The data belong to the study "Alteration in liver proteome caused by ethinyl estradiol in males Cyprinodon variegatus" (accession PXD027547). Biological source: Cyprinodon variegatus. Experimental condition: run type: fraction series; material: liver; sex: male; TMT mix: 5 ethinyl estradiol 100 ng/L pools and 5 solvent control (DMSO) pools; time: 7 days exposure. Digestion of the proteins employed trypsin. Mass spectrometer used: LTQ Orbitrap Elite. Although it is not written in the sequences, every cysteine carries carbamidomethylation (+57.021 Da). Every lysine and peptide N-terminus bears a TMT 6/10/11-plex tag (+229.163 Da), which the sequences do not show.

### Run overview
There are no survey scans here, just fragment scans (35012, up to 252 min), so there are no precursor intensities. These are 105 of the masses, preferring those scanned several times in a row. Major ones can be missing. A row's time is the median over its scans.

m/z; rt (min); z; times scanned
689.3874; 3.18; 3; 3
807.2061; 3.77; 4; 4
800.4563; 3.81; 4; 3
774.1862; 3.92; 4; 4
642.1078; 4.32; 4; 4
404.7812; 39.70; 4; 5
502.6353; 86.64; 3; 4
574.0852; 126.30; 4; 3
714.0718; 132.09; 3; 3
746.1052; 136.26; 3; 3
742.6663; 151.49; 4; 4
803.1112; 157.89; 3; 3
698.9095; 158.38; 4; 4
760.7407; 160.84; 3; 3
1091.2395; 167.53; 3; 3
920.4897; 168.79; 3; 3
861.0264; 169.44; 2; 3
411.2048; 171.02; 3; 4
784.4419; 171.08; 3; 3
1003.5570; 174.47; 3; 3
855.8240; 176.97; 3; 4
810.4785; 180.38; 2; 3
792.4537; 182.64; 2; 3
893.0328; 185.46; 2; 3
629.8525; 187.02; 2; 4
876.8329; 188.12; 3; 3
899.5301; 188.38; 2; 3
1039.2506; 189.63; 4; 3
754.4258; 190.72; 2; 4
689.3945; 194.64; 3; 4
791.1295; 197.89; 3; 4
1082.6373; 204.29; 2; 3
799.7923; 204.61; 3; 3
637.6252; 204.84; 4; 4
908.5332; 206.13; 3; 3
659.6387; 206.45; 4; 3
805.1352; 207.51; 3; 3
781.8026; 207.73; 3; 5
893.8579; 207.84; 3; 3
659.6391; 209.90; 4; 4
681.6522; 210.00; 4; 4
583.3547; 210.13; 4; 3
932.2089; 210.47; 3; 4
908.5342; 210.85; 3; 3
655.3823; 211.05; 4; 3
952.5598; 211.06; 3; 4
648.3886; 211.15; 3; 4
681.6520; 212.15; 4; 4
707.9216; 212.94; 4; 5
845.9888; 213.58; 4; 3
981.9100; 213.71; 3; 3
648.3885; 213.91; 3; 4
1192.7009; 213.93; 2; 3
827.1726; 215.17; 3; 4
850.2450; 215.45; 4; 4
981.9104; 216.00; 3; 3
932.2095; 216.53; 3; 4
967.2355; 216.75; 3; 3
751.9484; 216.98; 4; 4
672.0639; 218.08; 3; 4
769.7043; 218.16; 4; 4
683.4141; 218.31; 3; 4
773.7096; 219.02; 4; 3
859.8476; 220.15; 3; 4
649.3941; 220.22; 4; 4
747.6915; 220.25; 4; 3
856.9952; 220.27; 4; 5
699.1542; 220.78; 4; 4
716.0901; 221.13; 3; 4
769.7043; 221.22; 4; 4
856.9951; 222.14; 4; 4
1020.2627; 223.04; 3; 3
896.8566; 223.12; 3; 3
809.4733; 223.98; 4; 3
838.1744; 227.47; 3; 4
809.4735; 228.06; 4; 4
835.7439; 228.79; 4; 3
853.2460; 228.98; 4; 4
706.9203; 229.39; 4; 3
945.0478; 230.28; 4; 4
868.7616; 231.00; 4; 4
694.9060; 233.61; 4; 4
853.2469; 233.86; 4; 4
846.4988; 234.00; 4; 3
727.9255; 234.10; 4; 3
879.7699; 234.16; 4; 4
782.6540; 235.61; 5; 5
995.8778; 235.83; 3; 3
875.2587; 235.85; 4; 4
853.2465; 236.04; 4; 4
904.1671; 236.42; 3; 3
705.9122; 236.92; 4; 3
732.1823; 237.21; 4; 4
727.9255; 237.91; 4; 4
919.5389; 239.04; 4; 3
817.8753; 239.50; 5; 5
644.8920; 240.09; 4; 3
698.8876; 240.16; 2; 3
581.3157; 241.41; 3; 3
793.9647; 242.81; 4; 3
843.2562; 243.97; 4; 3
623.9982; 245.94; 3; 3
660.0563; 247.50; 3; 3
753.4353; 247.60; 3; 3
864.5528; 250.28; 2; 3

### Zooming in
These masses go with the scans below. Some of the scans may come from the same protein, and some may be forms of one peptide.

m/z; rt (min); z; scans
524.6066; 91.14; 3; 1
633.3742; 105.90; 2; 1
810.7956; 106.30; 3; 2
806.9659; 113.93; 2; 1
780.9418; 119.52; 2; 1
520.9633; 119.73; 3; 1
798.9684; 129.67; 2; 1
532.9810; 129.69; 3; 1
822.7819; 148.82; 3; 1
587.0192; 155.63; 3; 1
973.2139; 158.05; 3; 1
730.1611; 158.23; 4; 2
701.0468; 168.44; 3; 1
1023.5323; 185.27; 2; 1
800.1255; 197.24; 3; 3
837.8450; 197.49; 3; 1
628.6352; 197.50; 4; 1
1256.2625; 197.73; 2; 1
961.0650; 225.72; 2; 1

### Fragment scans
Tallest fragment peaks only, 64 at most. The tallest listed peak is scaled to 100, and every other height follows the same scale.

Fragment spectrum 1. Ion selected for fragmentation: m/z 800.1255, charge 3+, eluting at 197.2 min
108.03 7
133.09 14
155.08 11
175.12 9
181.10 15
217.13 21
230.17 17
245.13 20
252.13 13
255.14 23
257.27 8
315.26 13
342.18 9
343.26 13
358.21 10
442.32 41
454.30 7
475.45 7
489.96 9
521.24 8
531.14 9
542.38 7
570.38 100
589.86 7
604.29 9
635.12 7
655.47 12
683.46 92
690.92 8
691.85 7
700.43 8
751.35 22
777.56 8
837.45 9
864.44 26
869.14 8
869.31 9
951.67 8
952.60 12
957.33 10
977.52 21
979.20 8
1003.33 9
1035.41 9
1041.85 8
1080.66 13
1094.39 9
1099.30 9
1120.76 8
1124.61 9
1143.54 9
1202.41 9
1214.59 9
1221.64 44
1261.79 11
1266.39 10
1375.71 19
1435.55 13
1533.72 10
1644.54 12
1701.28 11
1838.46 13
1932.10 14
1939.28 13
Ions assigned: y1+ +R (175.12), y6+ (604.29), y7+ +F (751.35), y8+ +L (864.44), y9+ +L (977.52), y11+ +PF (1221.64), y13+ +GP (1375.71), b1+ +I (343.26), b2+ +V (442.32), b3+ +Q (570.38), b4+ +L (683.46), b7+ +PTA (952.60), b9+ +AG (1080.66), y2-NH3+ (255.14), a1+ (315.26), a3+ (542.38), a4+ (655.47), internal GP (155.08), internal PF-CO (217.13), internal PF (245.13), internal GPP (252.13), internal PPF (342.18), internal PFL (358.21), whole tag (230.17)
Candidates:
1. IVQLPTAAGPPFLLFSGGMPR (confidence 99%)
From: LLGL scribble cell polarity complex component 2 (A0A3Q2DP60)

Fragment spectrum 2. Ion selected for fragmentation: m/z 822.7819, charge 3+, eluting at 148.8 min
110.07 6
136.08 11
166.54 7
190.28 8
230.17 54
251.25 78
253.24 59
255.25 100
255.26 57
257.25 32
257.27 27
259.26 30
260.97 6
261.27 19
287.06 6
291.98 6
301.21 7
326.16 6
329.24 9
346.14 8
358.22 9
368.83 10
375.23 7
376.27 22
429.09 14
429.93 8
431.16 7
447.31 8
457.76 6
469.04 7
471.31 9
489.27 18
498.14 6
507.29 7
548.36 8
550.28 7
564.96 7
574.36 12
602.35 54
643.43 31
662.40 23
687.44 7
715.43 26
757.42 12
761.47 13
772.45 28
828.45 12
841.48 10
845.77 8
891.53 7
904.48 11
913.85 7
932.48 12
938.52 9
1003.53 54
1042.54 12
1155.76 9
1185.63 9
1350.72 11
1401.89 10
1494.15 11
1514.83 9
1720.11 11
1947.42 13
Ions assigned: no assignments
Candidates: none found

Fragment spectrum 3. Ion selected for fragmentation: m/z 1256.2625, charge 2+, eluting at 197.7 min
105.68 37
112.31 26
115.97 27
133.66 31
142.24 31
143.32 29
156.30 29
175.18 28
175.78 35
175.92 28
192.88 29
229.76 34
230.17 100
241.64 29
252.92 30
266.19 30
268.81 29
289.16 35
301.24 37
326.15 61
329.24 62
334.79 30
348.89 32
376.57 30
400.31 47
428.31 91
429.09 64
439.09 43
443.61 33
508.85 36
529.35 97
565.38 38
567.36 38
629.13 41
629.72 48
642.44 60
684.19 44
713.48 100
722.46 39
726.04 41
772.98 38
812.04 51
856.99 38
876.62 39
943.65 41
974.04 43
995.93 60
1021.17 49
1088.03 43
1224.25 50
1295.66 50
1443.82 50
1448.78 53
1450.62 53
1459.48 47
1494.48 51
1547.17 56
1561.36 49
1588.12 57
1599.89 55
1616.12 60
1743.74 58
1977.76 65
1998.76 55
Ions assigned: b1+ +V (329.24), b2+ +V (428.31), b3+ +T (529.35), b4+ +I (642.44), b5+ +A (713.48), a1+ (301.24), a2+ (400.31), whole tag (230.17)
Candidates:
1. VVTIAPGLFSTPLLASLPEK (confidence 90%)
From: 3-hydroxyacyl-CoA dehydrogenase type-2 (A0A3Q2DZR4)

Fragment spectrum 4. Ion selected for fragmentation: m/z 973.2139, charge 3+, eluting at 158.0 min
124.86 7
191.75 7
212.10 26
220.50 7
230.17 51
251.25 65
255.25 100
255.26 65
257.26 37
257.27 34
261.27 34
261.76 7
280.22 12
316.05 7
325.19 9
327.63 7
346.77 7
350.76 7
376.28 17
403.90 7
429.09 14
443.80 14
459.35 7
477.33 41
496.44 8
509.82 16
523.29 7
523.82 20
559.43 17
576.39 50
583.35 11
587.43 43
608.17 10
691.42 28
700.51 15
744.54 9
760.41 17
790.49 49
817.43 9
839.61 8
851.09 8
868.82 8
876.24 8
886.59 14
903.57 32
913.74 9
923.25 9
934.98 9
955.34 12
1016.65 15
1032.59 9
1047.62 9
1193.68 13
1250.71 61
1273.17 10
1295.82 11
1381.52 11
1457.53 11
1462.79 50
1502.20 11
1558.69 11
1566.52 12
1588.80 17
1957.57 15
Ions assigned: y1+ +K (376.28), y2+ +T (477.33), y3+ +V (576.39), y4+ +D (691.42), y5+ +V (790.49), y6+ +L (903.57), y7+ +L (1016.65), b1+ +K (587.43), b2+ +I (700.51), b2++ (350.76), b3+ +W (886.59), b3++ (443.80), b4++ +C (523.82), b5+ +F (1193.68), b6+ +G (1250.71), b8+ +PD (1462.79), b9++ +G (760.41), b10++ +N (817.43), a1+ (559.43), internal PNL (325.19), whole tag (230.17)
Candidates:
1. KIWCFGPDGNGPNLLVDVTK (confidence 99%)
From: Eukaryotic translation elongation factor 2 (A0A3Q2CGD0)

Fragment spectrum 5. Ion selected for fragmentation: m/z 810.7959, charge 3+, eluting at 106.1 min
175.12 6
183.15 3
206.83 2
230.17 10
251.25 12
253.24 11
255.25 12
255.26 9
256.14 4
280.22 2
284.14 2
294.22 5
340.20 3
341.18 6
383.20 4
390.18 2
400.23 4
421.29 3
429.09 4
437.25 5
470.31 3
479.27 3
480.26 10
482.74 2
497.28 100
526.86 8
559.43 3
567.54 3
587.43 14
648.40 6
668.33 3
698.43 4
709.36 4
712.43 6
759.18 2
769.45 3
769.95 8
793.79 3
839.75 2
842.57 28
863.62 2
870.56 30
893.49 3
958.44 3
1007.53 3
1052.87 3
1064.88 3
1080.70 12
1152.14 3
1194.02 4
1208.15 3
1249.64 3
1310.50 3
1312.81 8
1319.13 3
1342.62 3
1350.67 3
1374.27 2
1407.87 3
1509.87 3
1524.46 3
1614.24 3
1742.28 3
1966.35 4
Ions assigned: y1+ +R (175.12), y3+ +PQ (400.23), y4+ +P (497.28), y6+ +PD (709.36), y8+ +LA (893.49), y9+ +N (1007.53), y12+ +GGQ (1249.64), y13+ +T (1350.67), b1+ +K (587.43), b1++ (294.22), b3+ +PW (870.56), b5+ +PI (1080.70), b8++ +TGG (648.40), b9++ +Q (712.43), b10++ +N (769.45), y3-NH3+ (383.20), y4-H2O+ (479.27), y4-NH3+ (480.26), a1+ (559.43), a3+ (842.57), internal PW-CO (256.14), internal PW (284.14), whole tag (230.17)
Candidates:
1. KPWPITGGQNLAPDPPQR (confidence 99%)
From: LLGL scribble cell polarity complex component 2 (A0A3Q2DP60)

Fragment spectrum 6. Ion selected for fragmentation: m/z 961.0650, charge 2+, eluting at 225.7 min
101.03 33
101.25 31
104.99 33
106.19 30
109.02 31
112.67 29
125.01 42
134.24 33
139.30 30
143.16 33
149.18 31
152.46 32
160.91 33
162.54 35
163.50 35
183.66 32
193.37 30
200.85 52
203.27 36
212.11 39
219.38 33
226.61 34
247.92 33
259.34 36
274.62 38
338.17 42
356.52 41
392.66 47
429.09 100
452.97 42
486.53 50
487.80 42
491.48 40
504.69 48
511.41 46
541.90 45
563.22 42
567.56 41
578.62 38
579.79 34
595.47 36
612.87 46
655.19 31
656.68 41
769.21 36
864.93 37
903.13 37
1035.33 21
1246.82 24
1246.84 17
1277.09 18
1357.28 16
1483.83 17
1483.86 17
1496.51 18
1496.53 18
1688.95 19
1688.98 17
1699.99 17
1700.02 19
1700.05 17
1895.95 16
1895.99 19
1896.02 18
Ions assigned: no assignments
Candidates: no confident match

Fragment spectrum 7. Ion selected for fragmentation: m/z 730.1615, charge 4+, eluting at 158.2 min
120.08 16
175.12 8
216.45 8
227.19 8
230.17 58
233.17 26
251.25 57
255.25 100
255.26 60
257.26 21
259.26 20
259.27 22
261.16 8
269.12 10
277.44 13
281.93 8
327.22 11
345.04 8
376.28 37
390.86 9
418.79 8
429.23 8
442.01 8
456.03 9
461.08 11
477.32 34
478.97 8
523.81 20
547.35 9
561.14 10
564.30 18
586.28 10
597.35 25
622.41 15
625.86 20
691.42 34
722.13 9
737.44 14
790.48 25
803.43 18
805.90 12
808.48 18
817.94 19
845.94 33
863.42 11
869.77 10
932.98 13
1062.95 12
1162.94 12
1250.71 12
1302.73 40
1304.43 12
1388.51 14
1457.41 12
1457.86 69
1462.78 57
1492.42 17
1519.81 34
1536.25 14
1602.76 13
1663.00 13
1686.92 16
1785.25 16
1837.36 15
The same neutral mass as scan 4, at another charge and at about the same time. Recurring here: that scan's b4++, b6+, b8+, y1+, y2+, y4+ and y5+.
Ions assigned: y1+ +K (376.28), y2+ +T (477.32), y4+ +DV (691.42), y5+ +V (790.48), b4++ (523.81), b5++ +F (597.35), b6+ +G (1250.71), b6++ (625.86), b8+ +PD (1462.78), b9+ +G (1519.81), b11++ +NG (845.94), internal NGP (269.12), imm(F) (120.08), whole tag (230.17)
Candidates:
1. KIWCFGPDGNGPNLLVDVTK (confidence 99%)
From: Eukaryotic translation elongation factor 2 (A0A3Q2CGD0)

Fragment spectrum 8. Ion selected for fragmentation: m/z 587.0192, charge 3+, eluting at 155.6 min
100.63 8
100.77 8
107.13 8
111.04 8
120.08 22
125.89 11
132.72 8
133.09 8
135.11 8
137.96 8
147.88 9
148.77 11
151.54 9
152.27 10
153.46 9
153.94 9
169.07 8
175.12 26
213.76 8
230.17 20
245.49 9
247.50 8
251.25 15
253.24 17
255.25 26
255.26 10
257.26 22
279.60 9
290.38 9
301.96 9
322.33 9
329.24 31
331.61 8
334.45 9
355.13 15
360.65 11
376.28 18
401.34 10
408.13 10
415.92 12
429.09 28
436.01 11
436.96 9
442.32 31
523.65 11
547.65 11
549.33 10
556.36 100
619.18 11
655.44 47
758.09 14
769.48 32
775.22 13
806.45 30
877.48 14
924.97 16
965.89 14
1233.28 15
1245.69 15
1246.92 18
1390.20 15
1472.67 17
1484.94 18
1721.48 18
Ions assigned: y1+ +R (175.12), y7+ (806.45), y8+ +A (877.48), b1+ +V (329.24), b2+ +I (442.32), b3+ +N (556.36), b4+ +V (655.44), b5+ +N (769.48), imm(F) (120.08), whole tag (230.17)
Candidates:
1. VINVNIAGTFNVIR (confidence 99%)
From: 3-hydroxyacyl-CoA dehydrogenase type-2 (A0A3Q2DZR4)

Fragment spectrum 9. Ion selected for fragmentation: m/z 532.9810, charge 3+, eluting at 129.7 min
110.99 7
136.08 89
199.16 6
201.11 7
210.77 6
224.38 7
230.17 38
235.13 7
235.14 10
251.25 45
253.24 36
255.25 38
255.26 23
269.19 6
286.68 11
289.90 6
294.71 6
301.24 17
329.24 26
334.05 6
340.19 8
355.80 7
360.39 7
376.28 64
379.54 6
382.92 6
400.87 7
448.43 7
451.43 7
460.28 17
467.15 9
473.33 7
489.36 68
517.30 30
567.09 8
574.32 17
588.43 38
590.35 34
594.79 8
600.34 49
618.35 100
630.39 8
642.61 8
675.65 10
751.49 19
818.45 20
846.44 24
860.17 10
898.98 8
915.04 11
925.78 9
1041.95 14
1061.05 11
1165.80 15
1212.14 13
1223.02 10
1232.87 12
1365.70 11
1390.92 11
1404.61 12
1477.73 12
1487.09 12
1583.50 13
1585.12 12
Ions assigned: y1+ +K (376.28), y2+ +I (489.36), y3+ +V (588.43), y4+ +Y (751.49), b1+ +V (329.24), b2+ +M (460.28), b3+ +G (517.30), b4+ +T (618.35), b6+ +PM (846.44), b4-H2O+ (600.34), a1+ (301.24), a4+ (590.35), a6+ (818.45), imm(Y) (136.08), whole tag (230.17)
Candidates:
1. VMGTPMYVIK (confidence 99%)
From: Eukaryotic translation elongation factor 2 (A0A3Q2CGD0)

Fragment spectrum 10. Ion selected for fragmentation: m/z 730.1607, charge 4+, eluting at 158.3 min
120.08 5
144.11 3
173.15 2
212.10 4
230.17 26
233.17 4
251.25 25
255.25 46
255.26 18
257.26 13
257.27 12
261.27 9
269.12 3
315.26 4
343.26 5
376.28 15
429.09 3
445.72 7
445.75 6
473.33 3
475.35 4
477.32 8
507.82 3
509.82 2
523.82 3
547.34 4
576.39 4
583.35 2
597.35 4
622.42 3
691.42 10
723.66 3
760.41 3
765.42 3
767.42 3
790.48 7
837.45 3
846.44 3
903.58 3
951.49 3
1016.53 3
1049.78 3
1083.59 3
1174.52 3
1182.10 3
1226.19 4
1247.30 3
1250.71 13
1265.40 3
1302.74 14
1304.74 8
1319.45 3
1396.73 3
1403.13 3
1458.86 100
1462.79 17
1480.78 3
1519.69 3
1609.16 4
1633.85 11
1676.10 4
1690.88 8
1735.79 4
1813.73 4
The same precursor as scan 7 and at about the same time. Shared peaks include that scan's b4++, b5++, b6+, b8+, y1+, y2+, y4+ and y5+.
Ions assigned: y1+ +K (376.28), y2+ +T (477.32), y3+ +V (576.39), y4+ +D (691.42), y5+ +V (790.48), y6+ +L (903.58), y17++ (1016.53), b4++ (523.82), b5++ +F (597.35), b6+ +G (1250.71), b8+ +PD (1462.79), b9++ +G (760.41), b10+ +N (1633.85), b11+ +G (1690.88), b13++ +PN (951.49), internal NGP (269.12), imm(F) (120.08), whole tag (230.17)
Candidates:
1. KIWCFGPDGNGPNLLVDVTK (confidence 99%)
From: Eukaryotic translation elongation factor 2 (A0A3Q2CGD0)

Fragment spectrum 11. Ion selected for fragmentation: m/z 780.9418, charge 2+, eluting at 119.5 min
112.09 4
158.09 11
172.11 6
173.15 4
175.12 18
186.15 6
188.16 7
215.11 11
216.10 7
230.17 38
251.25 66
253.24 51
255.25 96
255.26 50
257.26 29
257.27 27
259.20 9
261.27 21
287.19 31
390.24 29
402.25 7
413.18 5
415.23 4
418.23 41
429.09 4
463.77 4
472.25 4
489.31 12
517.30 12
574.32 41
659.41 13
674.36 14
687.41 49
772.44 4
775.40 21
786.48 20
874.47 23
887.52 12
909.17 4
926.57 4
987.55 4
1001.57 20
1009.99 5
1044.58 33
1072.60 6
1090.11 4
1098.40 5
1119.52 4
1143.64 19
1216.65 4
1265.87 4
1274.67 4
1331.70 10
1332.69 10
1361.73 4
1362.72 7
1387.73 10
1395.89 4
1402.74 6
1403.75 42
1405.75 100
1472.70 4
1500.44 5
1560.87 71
Ions assigned: y1+ +R (175.12), y4+ +GLG (402.25), y8+ (674.36), y9+ +T (775.40), y10+ +V (874.47), y11+ +L (987.55), y12+ +G (1044.58), y13+ +V (1143.64), b1+ +G (287.19), b2+ +M (418.23), b3+ +V (517.30), b4+ +G (574.32), b5+ +L (687.41), b6+ +V (786.48), b7+ +T (887.52), b9+ +GG (1001.57), b10+ +A (1072.60), b12+ +SG (1216.65), y1-NH3+ (158.09), y2-NH3+ (215.11), y5-NH3+ (472.25), a1+ (259.20), a2+ (390.24), a3+ (489.31), a5+ (659.41), precursor+ (1560.87), internal TGG (216.10), imm(R-NH3) (112.09), whole tag (230.17)
Candidates:
1. GMVGLVTGGASGLGR (confidence 99%)
From: 3-hydroxyacyl-CoA dehydrogenase type-2 (A0A3Q2DZR4)

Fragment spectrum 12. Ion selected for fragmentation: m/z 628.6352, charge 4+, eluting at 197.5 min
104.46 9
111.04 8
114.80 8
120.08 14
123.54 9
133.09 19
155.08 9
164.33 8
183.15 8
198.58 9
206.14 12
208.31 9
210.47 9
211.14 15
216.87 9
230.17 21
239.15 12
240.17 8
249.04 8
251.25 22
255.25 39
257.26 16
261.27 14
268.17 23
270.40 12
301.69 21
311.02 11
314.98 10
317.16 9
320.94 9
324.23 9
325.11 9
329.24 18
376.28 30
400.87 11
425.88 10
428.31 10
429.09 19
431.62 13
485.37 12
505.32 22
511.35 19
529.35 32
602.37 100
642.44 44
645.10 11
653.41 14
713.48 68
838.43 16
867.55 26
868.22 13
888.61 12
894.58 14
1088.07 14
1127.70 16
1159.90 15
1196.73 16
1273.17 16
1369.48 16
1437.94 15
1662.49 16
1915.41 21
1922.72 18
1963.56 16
The same neutral mass as scan 3, in a different charge state and at about the same time. Recurring here: that scan's b1+, b2+, b3+, b4+ and b5+.
Ions assigned: y1+ +K (376.28), y2+ +E (505.32), y3+ +P (602.37), y3++ (301.69), b1+ +V (329.24), b2+ +V (428.31), b3+ +T (529.35), b4+ +I (642.44), b5+ +A (713.48), b7+ +PG (867.55), b9+ +LF (1127.70), b3-H2O+ (511.35), internal PGL (268.17), internal PLL (324.23), imm(F) (120.08), whole tag (230.17)
Candidates:
1. VVTIAPGLFSTPLLASLPEK (confidence 99%)
From: 3-hydroxyacyl-CoA dehydrogenase type-2 (A0A3Q2DZR4)

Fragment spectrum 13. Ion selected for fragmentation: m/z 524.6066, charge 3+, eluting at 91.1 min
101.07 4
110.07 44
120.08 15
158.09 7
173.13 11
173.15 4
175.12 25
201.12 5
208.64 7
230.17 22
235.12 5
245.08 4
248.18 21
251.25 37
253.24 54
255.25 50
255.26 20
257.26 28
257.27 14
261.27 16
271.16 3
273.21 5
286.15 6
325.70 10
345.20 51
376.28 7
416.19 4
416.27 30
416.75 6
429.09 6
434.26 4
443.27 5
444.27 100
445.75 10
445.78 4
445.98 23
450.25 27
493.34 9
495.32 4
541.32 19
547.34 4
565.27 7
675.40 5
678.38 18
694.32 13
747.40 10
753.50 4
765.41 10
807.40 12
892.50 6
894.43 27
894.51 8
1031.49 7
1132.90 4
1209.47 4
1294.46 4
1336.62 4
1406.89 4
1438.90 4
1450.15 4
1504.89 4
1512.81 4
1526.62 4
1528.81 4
Ions assigned: y1+ +R (175.12), y3+ +FQ (450.25), y4+ +D (565.27), y5+ +E (694.32), y6+ +L (807.40), y7+ +S (894.43), y8+ +H (1031.49), b1+ +D (345.20), b2+ +V (444.27), b3+ +P (541.32), b4+ +H (678.38), b5+ +S (765.41), y1-NH3+ (158.09), y2-NH3+ (286.15), b5-H2O+ (747.40), a2+ (416.27), internal SL-CO (173.13), internal SL (201.12), internal PH (235.12), internal ED (245.08), imm(Q) (101.07), imm(H) (110.07), imm(F) (120.08), whole tag (230.17)
Candidates:
1. DVPHSLEDFQR (confidence 99%)
From: 3-hydroxyacyl-CoA dehydrogenase type-2 (A0A3Q2DZR4)

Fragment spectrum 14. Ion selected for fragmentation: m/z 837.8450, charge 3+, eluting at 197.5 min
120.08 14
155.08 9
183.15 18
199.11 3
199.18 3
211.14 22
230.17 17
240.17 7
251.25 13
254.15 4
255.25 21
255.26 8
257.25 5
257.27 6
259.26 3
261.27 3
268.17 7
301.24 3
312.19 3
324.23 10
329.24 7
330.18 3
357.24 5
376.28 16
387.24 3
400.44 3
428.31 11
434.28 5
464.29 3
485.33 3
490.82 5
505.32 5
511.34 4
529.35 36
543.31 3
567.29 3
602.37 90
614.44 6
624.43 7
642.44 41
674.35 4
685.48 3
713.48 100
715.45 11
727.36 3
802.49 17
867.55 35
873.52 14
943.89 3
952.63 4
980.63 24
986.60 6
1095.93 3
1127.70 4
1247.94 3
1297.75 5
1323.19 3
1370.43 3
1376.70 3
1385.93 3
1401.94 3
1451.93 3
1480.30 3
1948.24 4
Same neutral mass as scan 12, at another charge and at about the same time. Recurring here: scan 12's b3+, b4+, b5+, b7+, b9+, y1+, y2+ and y3+.
Ions assigned: y1+ +K (376.28), y2+ +E (505.32), y3+ +P (602.37), y4+ +L (715.45), y5+ +S (802.49), y6+ +A (873.52), y7+ +L (986.60), b1+ +V (329.24), b2+ +V (428.31), b3+ +T (529.35), b4+ +I (642.44), b5+ +A (713.48), b7+ +PG (867.55), b8+ +L (980.63), b9+ +F (1127.70), b3-H2O+ (511.34), b4-H2O+ (624.43), a1+ (301.24), a4+ (614.44), a5+ (685.48), a8+ (952.63), internal PG (155.08), internal PL-CO (183.15), internal TP (199.11), internal PL (211.14), internal PGL (268.17), internal TPL (312.19), internal PLL (324.23), imm(F) (120.08), whole tag (230.17)
Candidates:
1. VVTIAPGLFSTPLLASLPEK (confidence 99%)
From: 3-hydroxyacyl-CoA dehydrogenase type-2 (A0A3Q2DZR4)

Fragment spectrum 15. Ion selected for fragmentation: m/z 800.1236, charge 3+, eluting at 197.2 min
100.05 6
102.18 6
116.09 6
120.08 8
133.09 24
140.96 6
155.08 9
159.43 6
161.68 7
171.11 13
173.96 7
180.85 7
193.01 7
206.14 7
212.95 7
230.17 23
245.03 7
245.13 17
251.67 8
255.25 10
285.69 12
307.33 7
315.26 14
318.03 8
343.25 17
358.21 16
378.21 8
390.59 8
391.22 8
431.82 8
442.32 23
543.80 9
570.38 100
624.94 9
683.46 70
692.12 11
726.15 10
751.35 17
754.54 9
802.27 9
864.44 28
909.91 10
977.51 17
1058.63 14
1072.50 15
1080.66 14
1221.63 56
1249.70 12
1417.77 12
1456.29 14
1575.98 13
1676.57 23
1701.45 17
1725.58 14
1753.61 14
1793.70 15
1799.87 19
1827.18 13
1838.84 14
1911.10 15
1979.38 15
The same precursor as scan 1 and at about the same time. The peaks in common include scan 1's b2+, b3+, b4+, b9+, y7+, y8+, y9+ and y11+.
Ions assigned: y7+ (751.35), y8+ +L (864.44), y9+ +L (977.51), y11+ +PF (1221.63), b1+ +I (343.25), b2+ +V (442.32), b3+ +Q (570.38), b4+ +L (683.46), b9+ (1080.66), a1+ (315.26), internal PFL (358.21), imm(F) (120.08), whole tag (230.17)
Candidates:
1. IVQLPTAAGPPFLLFSGGMPR (confidence 90%)
From: LLGL scribble cell polarity complex component 2 (A0A3Q2DP60)

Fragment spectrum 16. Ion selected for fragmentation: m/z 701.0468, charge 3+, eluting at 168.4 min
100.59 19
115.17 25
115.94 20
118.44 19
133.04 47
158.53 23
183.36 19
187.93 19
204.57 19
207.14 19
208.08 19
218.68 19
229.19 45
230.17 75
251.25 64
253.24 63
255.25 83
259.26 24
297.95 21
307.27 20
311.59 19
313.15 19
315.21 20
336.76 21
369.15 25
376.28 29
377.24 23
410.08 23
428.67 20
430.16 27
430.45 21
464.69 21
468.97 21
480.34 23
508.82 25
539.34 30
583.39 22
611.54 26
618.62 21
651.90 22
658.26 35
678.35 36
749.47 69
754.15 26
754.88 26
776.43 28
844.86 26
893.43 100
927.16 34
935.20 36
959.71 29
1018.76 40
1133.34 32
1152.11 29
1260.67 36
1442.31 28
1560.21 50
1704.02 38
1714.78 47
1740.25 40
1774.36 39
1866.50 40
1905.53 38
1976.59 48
Ions assigned: y1+ +K (376.28), y2+ +Y (539.34), y4+ +PL (749.47), b1+ +F (377.24), b3+ +WD (678.35), b6+ +ASG (893.43), imm(C(cam)) (133.04), whole tag (230.17)
Candidates:
1. FWDASGVCLSPLYK (confidence 90%)
From: LLGL scribble cell polarity complex component 2 (A0A3Q2DP60)

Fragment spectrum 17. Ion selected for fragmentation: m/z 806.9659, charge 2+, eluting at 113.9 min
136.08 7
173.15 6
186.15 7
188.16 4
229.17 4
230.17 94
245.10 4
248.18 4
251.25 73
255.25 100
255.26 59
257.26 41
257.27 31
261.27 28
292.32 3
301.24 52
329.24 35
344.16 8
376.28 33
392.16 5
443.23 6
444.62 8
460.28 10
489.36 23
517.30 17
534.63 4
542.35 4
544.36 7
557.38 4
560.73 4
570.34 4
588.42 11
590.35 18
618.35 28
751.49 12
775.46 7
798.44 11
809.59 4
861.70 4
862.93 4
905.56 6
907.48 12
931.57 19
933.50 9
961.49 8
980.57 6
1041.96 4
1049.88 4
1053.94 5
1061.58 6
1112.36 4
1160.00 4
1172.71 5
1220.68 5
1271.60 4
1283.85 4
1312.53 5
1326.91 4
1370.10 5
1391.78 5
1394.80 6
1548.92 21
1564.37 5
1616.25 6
Relative to scan 9, this peptide measures about 16.00 Da heavier. Recurring here: that scan's b1+, b2+, b3+, b4+, y1+, y2+, y3+ and y4+.
Ions assigned: y1+ +K (376.28), y2+ +I (489.36), y3+ +V (588.42), y4+ +Y (751.49), b1+ +V (329.24), b2+ +M (460.28), b3+ +G (517.30), b4+ +T (618.35), b6-CH4SO+ (798.44), a1+ (301.24), a4+ (590.35), imm(Y) (136.08), whole tag (230.17)
Candidates:
1. VMGTPM[+15.9949]YVIK (confidence 99%)
From: Eukaryotic translation elongation factor 2 (A0A3Q2CGD0)

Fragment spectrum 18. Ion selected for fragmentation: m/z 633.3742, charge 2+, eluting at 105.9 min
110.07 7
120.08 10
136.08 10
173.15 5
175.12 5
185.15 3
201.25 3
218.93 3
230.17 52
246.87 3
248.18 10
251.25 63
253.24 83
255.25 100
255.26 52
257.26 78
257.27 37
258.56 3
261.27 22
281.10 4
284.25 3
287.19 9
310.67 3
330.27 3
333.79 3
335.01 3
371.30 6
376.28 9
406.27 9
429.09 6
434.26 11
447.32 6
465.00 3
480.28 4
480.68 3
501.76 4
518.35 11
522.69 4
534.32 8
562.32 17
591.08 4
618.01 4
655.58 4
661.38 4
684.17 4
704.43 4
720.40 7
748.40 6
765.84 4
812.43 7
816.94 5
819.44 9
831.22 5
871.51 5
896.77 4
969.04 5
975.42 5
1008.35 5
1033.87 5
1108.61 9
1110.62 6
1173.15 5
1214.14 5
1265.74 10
Ions assigned: y1+ +K (376.28), y2+ +A (447.32), y3+ +A (518.35), y4+ +W (704.43), b1+ +G (287.19), b2+ +F (434.26), b3+ +Q (562.32), b4+ +W (748.40), b5+ +A (819.44), a2+ (406.27), a3+ (534.32), a4+ (720.40), precursor+ (1265.74), imm(F) (120.08), whole tag (230.17)
Candidates:
1. GFQWAAK (confidence 80%)
From: Eukaryotic translation elongation factor 2 (A0A3Q2CGD0), if the peptide is right

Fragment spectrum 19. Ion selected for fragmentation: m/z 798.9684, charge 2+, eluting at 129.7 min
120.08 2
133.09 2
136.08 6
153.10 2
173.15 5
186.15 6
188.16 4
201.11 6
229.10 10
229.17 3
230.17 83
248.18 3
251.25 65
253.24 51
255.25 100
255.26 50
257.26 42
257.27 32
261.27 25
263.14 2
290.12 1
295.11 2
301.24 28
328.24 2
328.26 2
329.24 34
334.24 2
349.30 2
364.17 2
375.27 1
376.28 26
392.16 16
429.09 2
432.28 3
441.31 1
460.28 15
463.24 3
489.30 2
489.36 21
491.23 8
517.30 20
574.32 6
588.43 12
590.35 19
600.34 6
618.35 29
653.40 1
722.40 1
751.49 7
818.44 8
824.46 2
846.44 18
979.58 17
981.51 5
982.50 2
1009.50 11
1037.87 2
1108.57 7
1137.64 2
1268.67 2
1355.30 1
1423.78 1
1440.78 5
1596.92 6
Same neutral mass as scan 9, at another charge and at about the same time. Shared peaks include that scan's b2+, b3+, b4+, b6+, y1+, y2+, y3+ and y4+.
Ions assigned: y1+ +K (376.28), y2+ +I (489.36), y3+ +V (588.43), y4+ +Y (751.49), y6+ +PM (979.58), y8+ +GT (1137.64), b1+ +V (329.24), b2+ +M (460.28), b3+ +G (517.30), b4+ +T (618.35), b6+ +PM (846.44), b7+ +Y (1009.50), b8+ +V (1108.57), b4-H2O+ (600.34), a1+ (301.24), a2+ (432.28), a3+ (489.30), a4+ (590.35), a6+ (818.44), a7+ (981.51), precursor+ (1596.92), internal MGT (290.12), internal PMY (392.16), internal PMYV (491.23), imm(Y) (136.08), whole tag (230.17)
Candidates:
1. VMGTPMYVIK (confidence 99%)
From: Eukaryotic translation elongation factor 2 (A0A3Q2CGD0)

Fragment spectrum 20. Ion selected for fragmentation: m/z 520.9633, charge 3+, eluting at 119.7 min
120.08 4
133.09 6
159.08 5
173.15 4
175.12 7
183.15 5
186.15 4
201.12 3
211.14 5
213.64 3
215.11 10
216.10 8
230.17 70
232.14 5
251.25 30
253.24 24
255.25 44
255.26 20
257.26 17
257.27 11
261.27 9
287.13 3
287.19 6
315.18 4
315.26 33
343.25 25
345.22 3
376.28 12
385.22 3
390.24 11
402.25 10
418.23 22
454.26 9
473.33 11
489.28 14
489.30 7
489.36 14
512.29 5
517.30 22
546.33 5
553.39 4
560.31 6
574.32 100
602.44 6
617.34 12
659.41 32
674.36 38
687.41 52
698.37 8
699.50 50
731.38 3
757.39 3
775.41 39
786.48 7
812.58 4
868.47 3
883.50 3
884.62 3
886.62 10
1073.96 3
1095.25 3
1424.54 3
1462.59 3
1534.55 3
The same neutral mass as scan 11, in a different charge state and at about the same time. Recurring here: that scan's b3+, b4+, b5+, b6+, y1+, y4+, y8+ and y9+.
Ions assigned: y1+ +R (175.12), y2+ +G (232.14), y3+ +L (345.22), y4+ +G (402.25), y5+ +S (489.28), y6+ +A (560.31), y7+ +G (617.34), y8+ +G (674.36), y9+ +T (775.41), b1+ +G (287.19), b2+ +M (418.23), b3+ +V (517.30), b4+ +G (574.32), b5+ +L (687.41), b6+ +V (786.48), y2-NH3+ (215.11), y4-NH3+ (385.22), y9-H2O+ (757.39), a2+ (390.24), a3+ (489.30), a4+ (546.33), a5+ (659.41), internal TG (159.08), internal VT (201.12), internal TGG (216.10), internal TGGA (287.13), whole tag (230.17)
Candidates:
1. GMVGLVTGGASGLGR (confidence 99%)
From: 3-hydroxyacyl-CoA dehydrogenase type-2 (A0A3Q2DZR4)

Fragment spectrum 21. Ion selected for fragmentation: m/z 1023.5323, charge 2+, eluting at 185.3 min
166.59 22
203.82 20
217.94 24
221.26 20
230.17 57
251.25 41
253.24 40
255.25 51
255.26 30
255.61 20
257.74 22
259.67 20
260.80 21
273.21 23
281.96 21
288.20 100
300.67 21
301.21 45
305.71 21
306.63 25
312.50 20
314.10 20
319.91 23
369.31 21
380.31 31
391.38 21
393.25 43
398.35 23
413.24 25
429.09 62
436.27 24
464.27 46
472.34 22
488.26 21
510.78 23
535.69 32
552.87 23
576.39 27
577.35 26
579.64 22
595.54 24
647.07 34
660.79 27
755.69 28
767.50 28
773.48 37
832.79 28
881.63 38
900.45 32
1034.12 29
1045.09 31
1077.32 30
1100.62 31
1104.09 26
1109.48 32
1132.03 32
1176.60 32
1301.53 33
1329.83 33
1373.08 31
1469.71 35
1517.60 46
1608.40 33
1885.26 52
Ions assigned: y2+ +LR (288.20), y13+ (1469.71), b1+ +A (301.21), b2+ +Y (464.27), b3+ +L (577.35), b5+ +PV (773.48), a1+ (273.21), a2+ (436.27), whole tag (230.17)
Candidates:
1. AYLPVMESFGFTADLR (confidence 90%)
From: Eukaryotic translation elongation factor 2 (A0A3Q2CGD0)

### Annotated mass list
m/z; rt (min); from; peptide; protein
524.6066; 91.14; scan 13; DVPHSLEDFQR; 3-hydroxyacyl-CoA dehydrogenase type-2 (A0A3Q2DZR4)
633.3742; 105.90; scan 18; GFQWAAK (uncertain); Eukaryotic translation elongation factor 2 (A0A3Q2CGD0), if the peptide is right
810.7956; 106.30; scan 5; KPWPITGGQNLAPDPPQR; LLGL scribble cell polarity complex component 2 (A0A3Q2DP60)
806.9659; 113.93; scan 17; VMGTPM[+15.9949]YVIK; Eukaryotic translation elongation factor 2 (A0A3Q2CGD0)
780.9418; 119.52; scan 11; GMVGLVTGGASGLGR; 3-hydroxyacyl-CoA dehydrogenase type-2 (A0A3Q2DZR4)
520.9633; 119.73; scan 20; GMVGLVTGGASGLGR; 3-hydroxyacyl-CoA dehydrogenase type-2 (A0A3Q2DZR4)
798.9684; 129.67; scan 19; VMGTPMYVIK; Eukaryotic translation elongation factor 2 (A0A3Q2CGD0)
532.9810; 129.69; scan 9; VMGTPMYVIK; Eukaryotic translation elongation factor 2 (A0A3Q2CGD0)
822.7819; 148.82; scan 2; unknown; -
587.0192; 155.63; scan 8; VINVNIAGTFNVIR; 3-hydroxyacyl-CoA dehydrogenase type-2 (A0A3Q2DZR4)
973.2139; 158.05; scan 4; KIWCFGPDGNGPNLLVDVTK; Eukaryotic translation elongation factor 2 (A0A3Q2CGD0)
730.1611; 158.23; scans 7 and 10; KIWCFGPDGNGPNLLVDVTK; Eukaryotic translation elongation factor 2 (A0A3Q2CGD0)
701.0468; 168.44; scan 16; FWDASGVCLSPLYK; LLGL scribble cell polarity complex component 2 (A0A3Q2DP60)
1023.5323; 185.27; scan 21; AYLPVMESFGFTADLR; Eukaryotic translation elongation factor 2 (A0A3Q2CGD0)
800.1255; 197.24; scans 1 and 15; IVQLPTAAGPPFLLFSGGMPR; LLGL scribble cell polarity complex component 2 (A0A3Q2DP60)
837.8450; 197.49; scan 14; VVTIAPGLFSTPLLASLPEK; 3-hydroxyacyl-CoA dehydrogenase type-2 (A0A3Q2DZR4)
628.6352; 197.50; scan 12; VVTIAPGLFSTPLLASLPEK; 3-hydroxyacyl-CoA dehydrogenase type-2 (A0A3Q2DZR4)
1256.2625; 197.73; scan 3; VVTIAPGLFSTPLLASLPEK; 3-hydroxyacyl-CoA dehydrogenase type-2 (A0A3Q2DZR4)
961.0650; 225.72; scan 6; unknown; -

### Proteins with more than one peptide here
- Scans 1, 5, 15 and 16: 3 peptides of LLGL scribble cell polarity complex component 2 (A0A3Q2DP60). These scans cover residues 209-229, 333-350 and 364-377 of its 881 residues.
- Scans 3, 8, 11, 12, 13, 14 and 20: 4 peptides of 3-hydroxyacyl-CoA dehydrogenase type-2 (A0A3Q2DZR4). These scans cover residues 9-23, 105-129 and 192-211 of its 260 residues.
- Scans 4, 7, 9, 10, 17, 19 and 21: 3 peptides of Eukaryotic translation elongation factor 2 (A0A3Q2CGD0). These scans cover residues 648-667 and 776-801 of its 858 residues. Scan 18 may belong here too.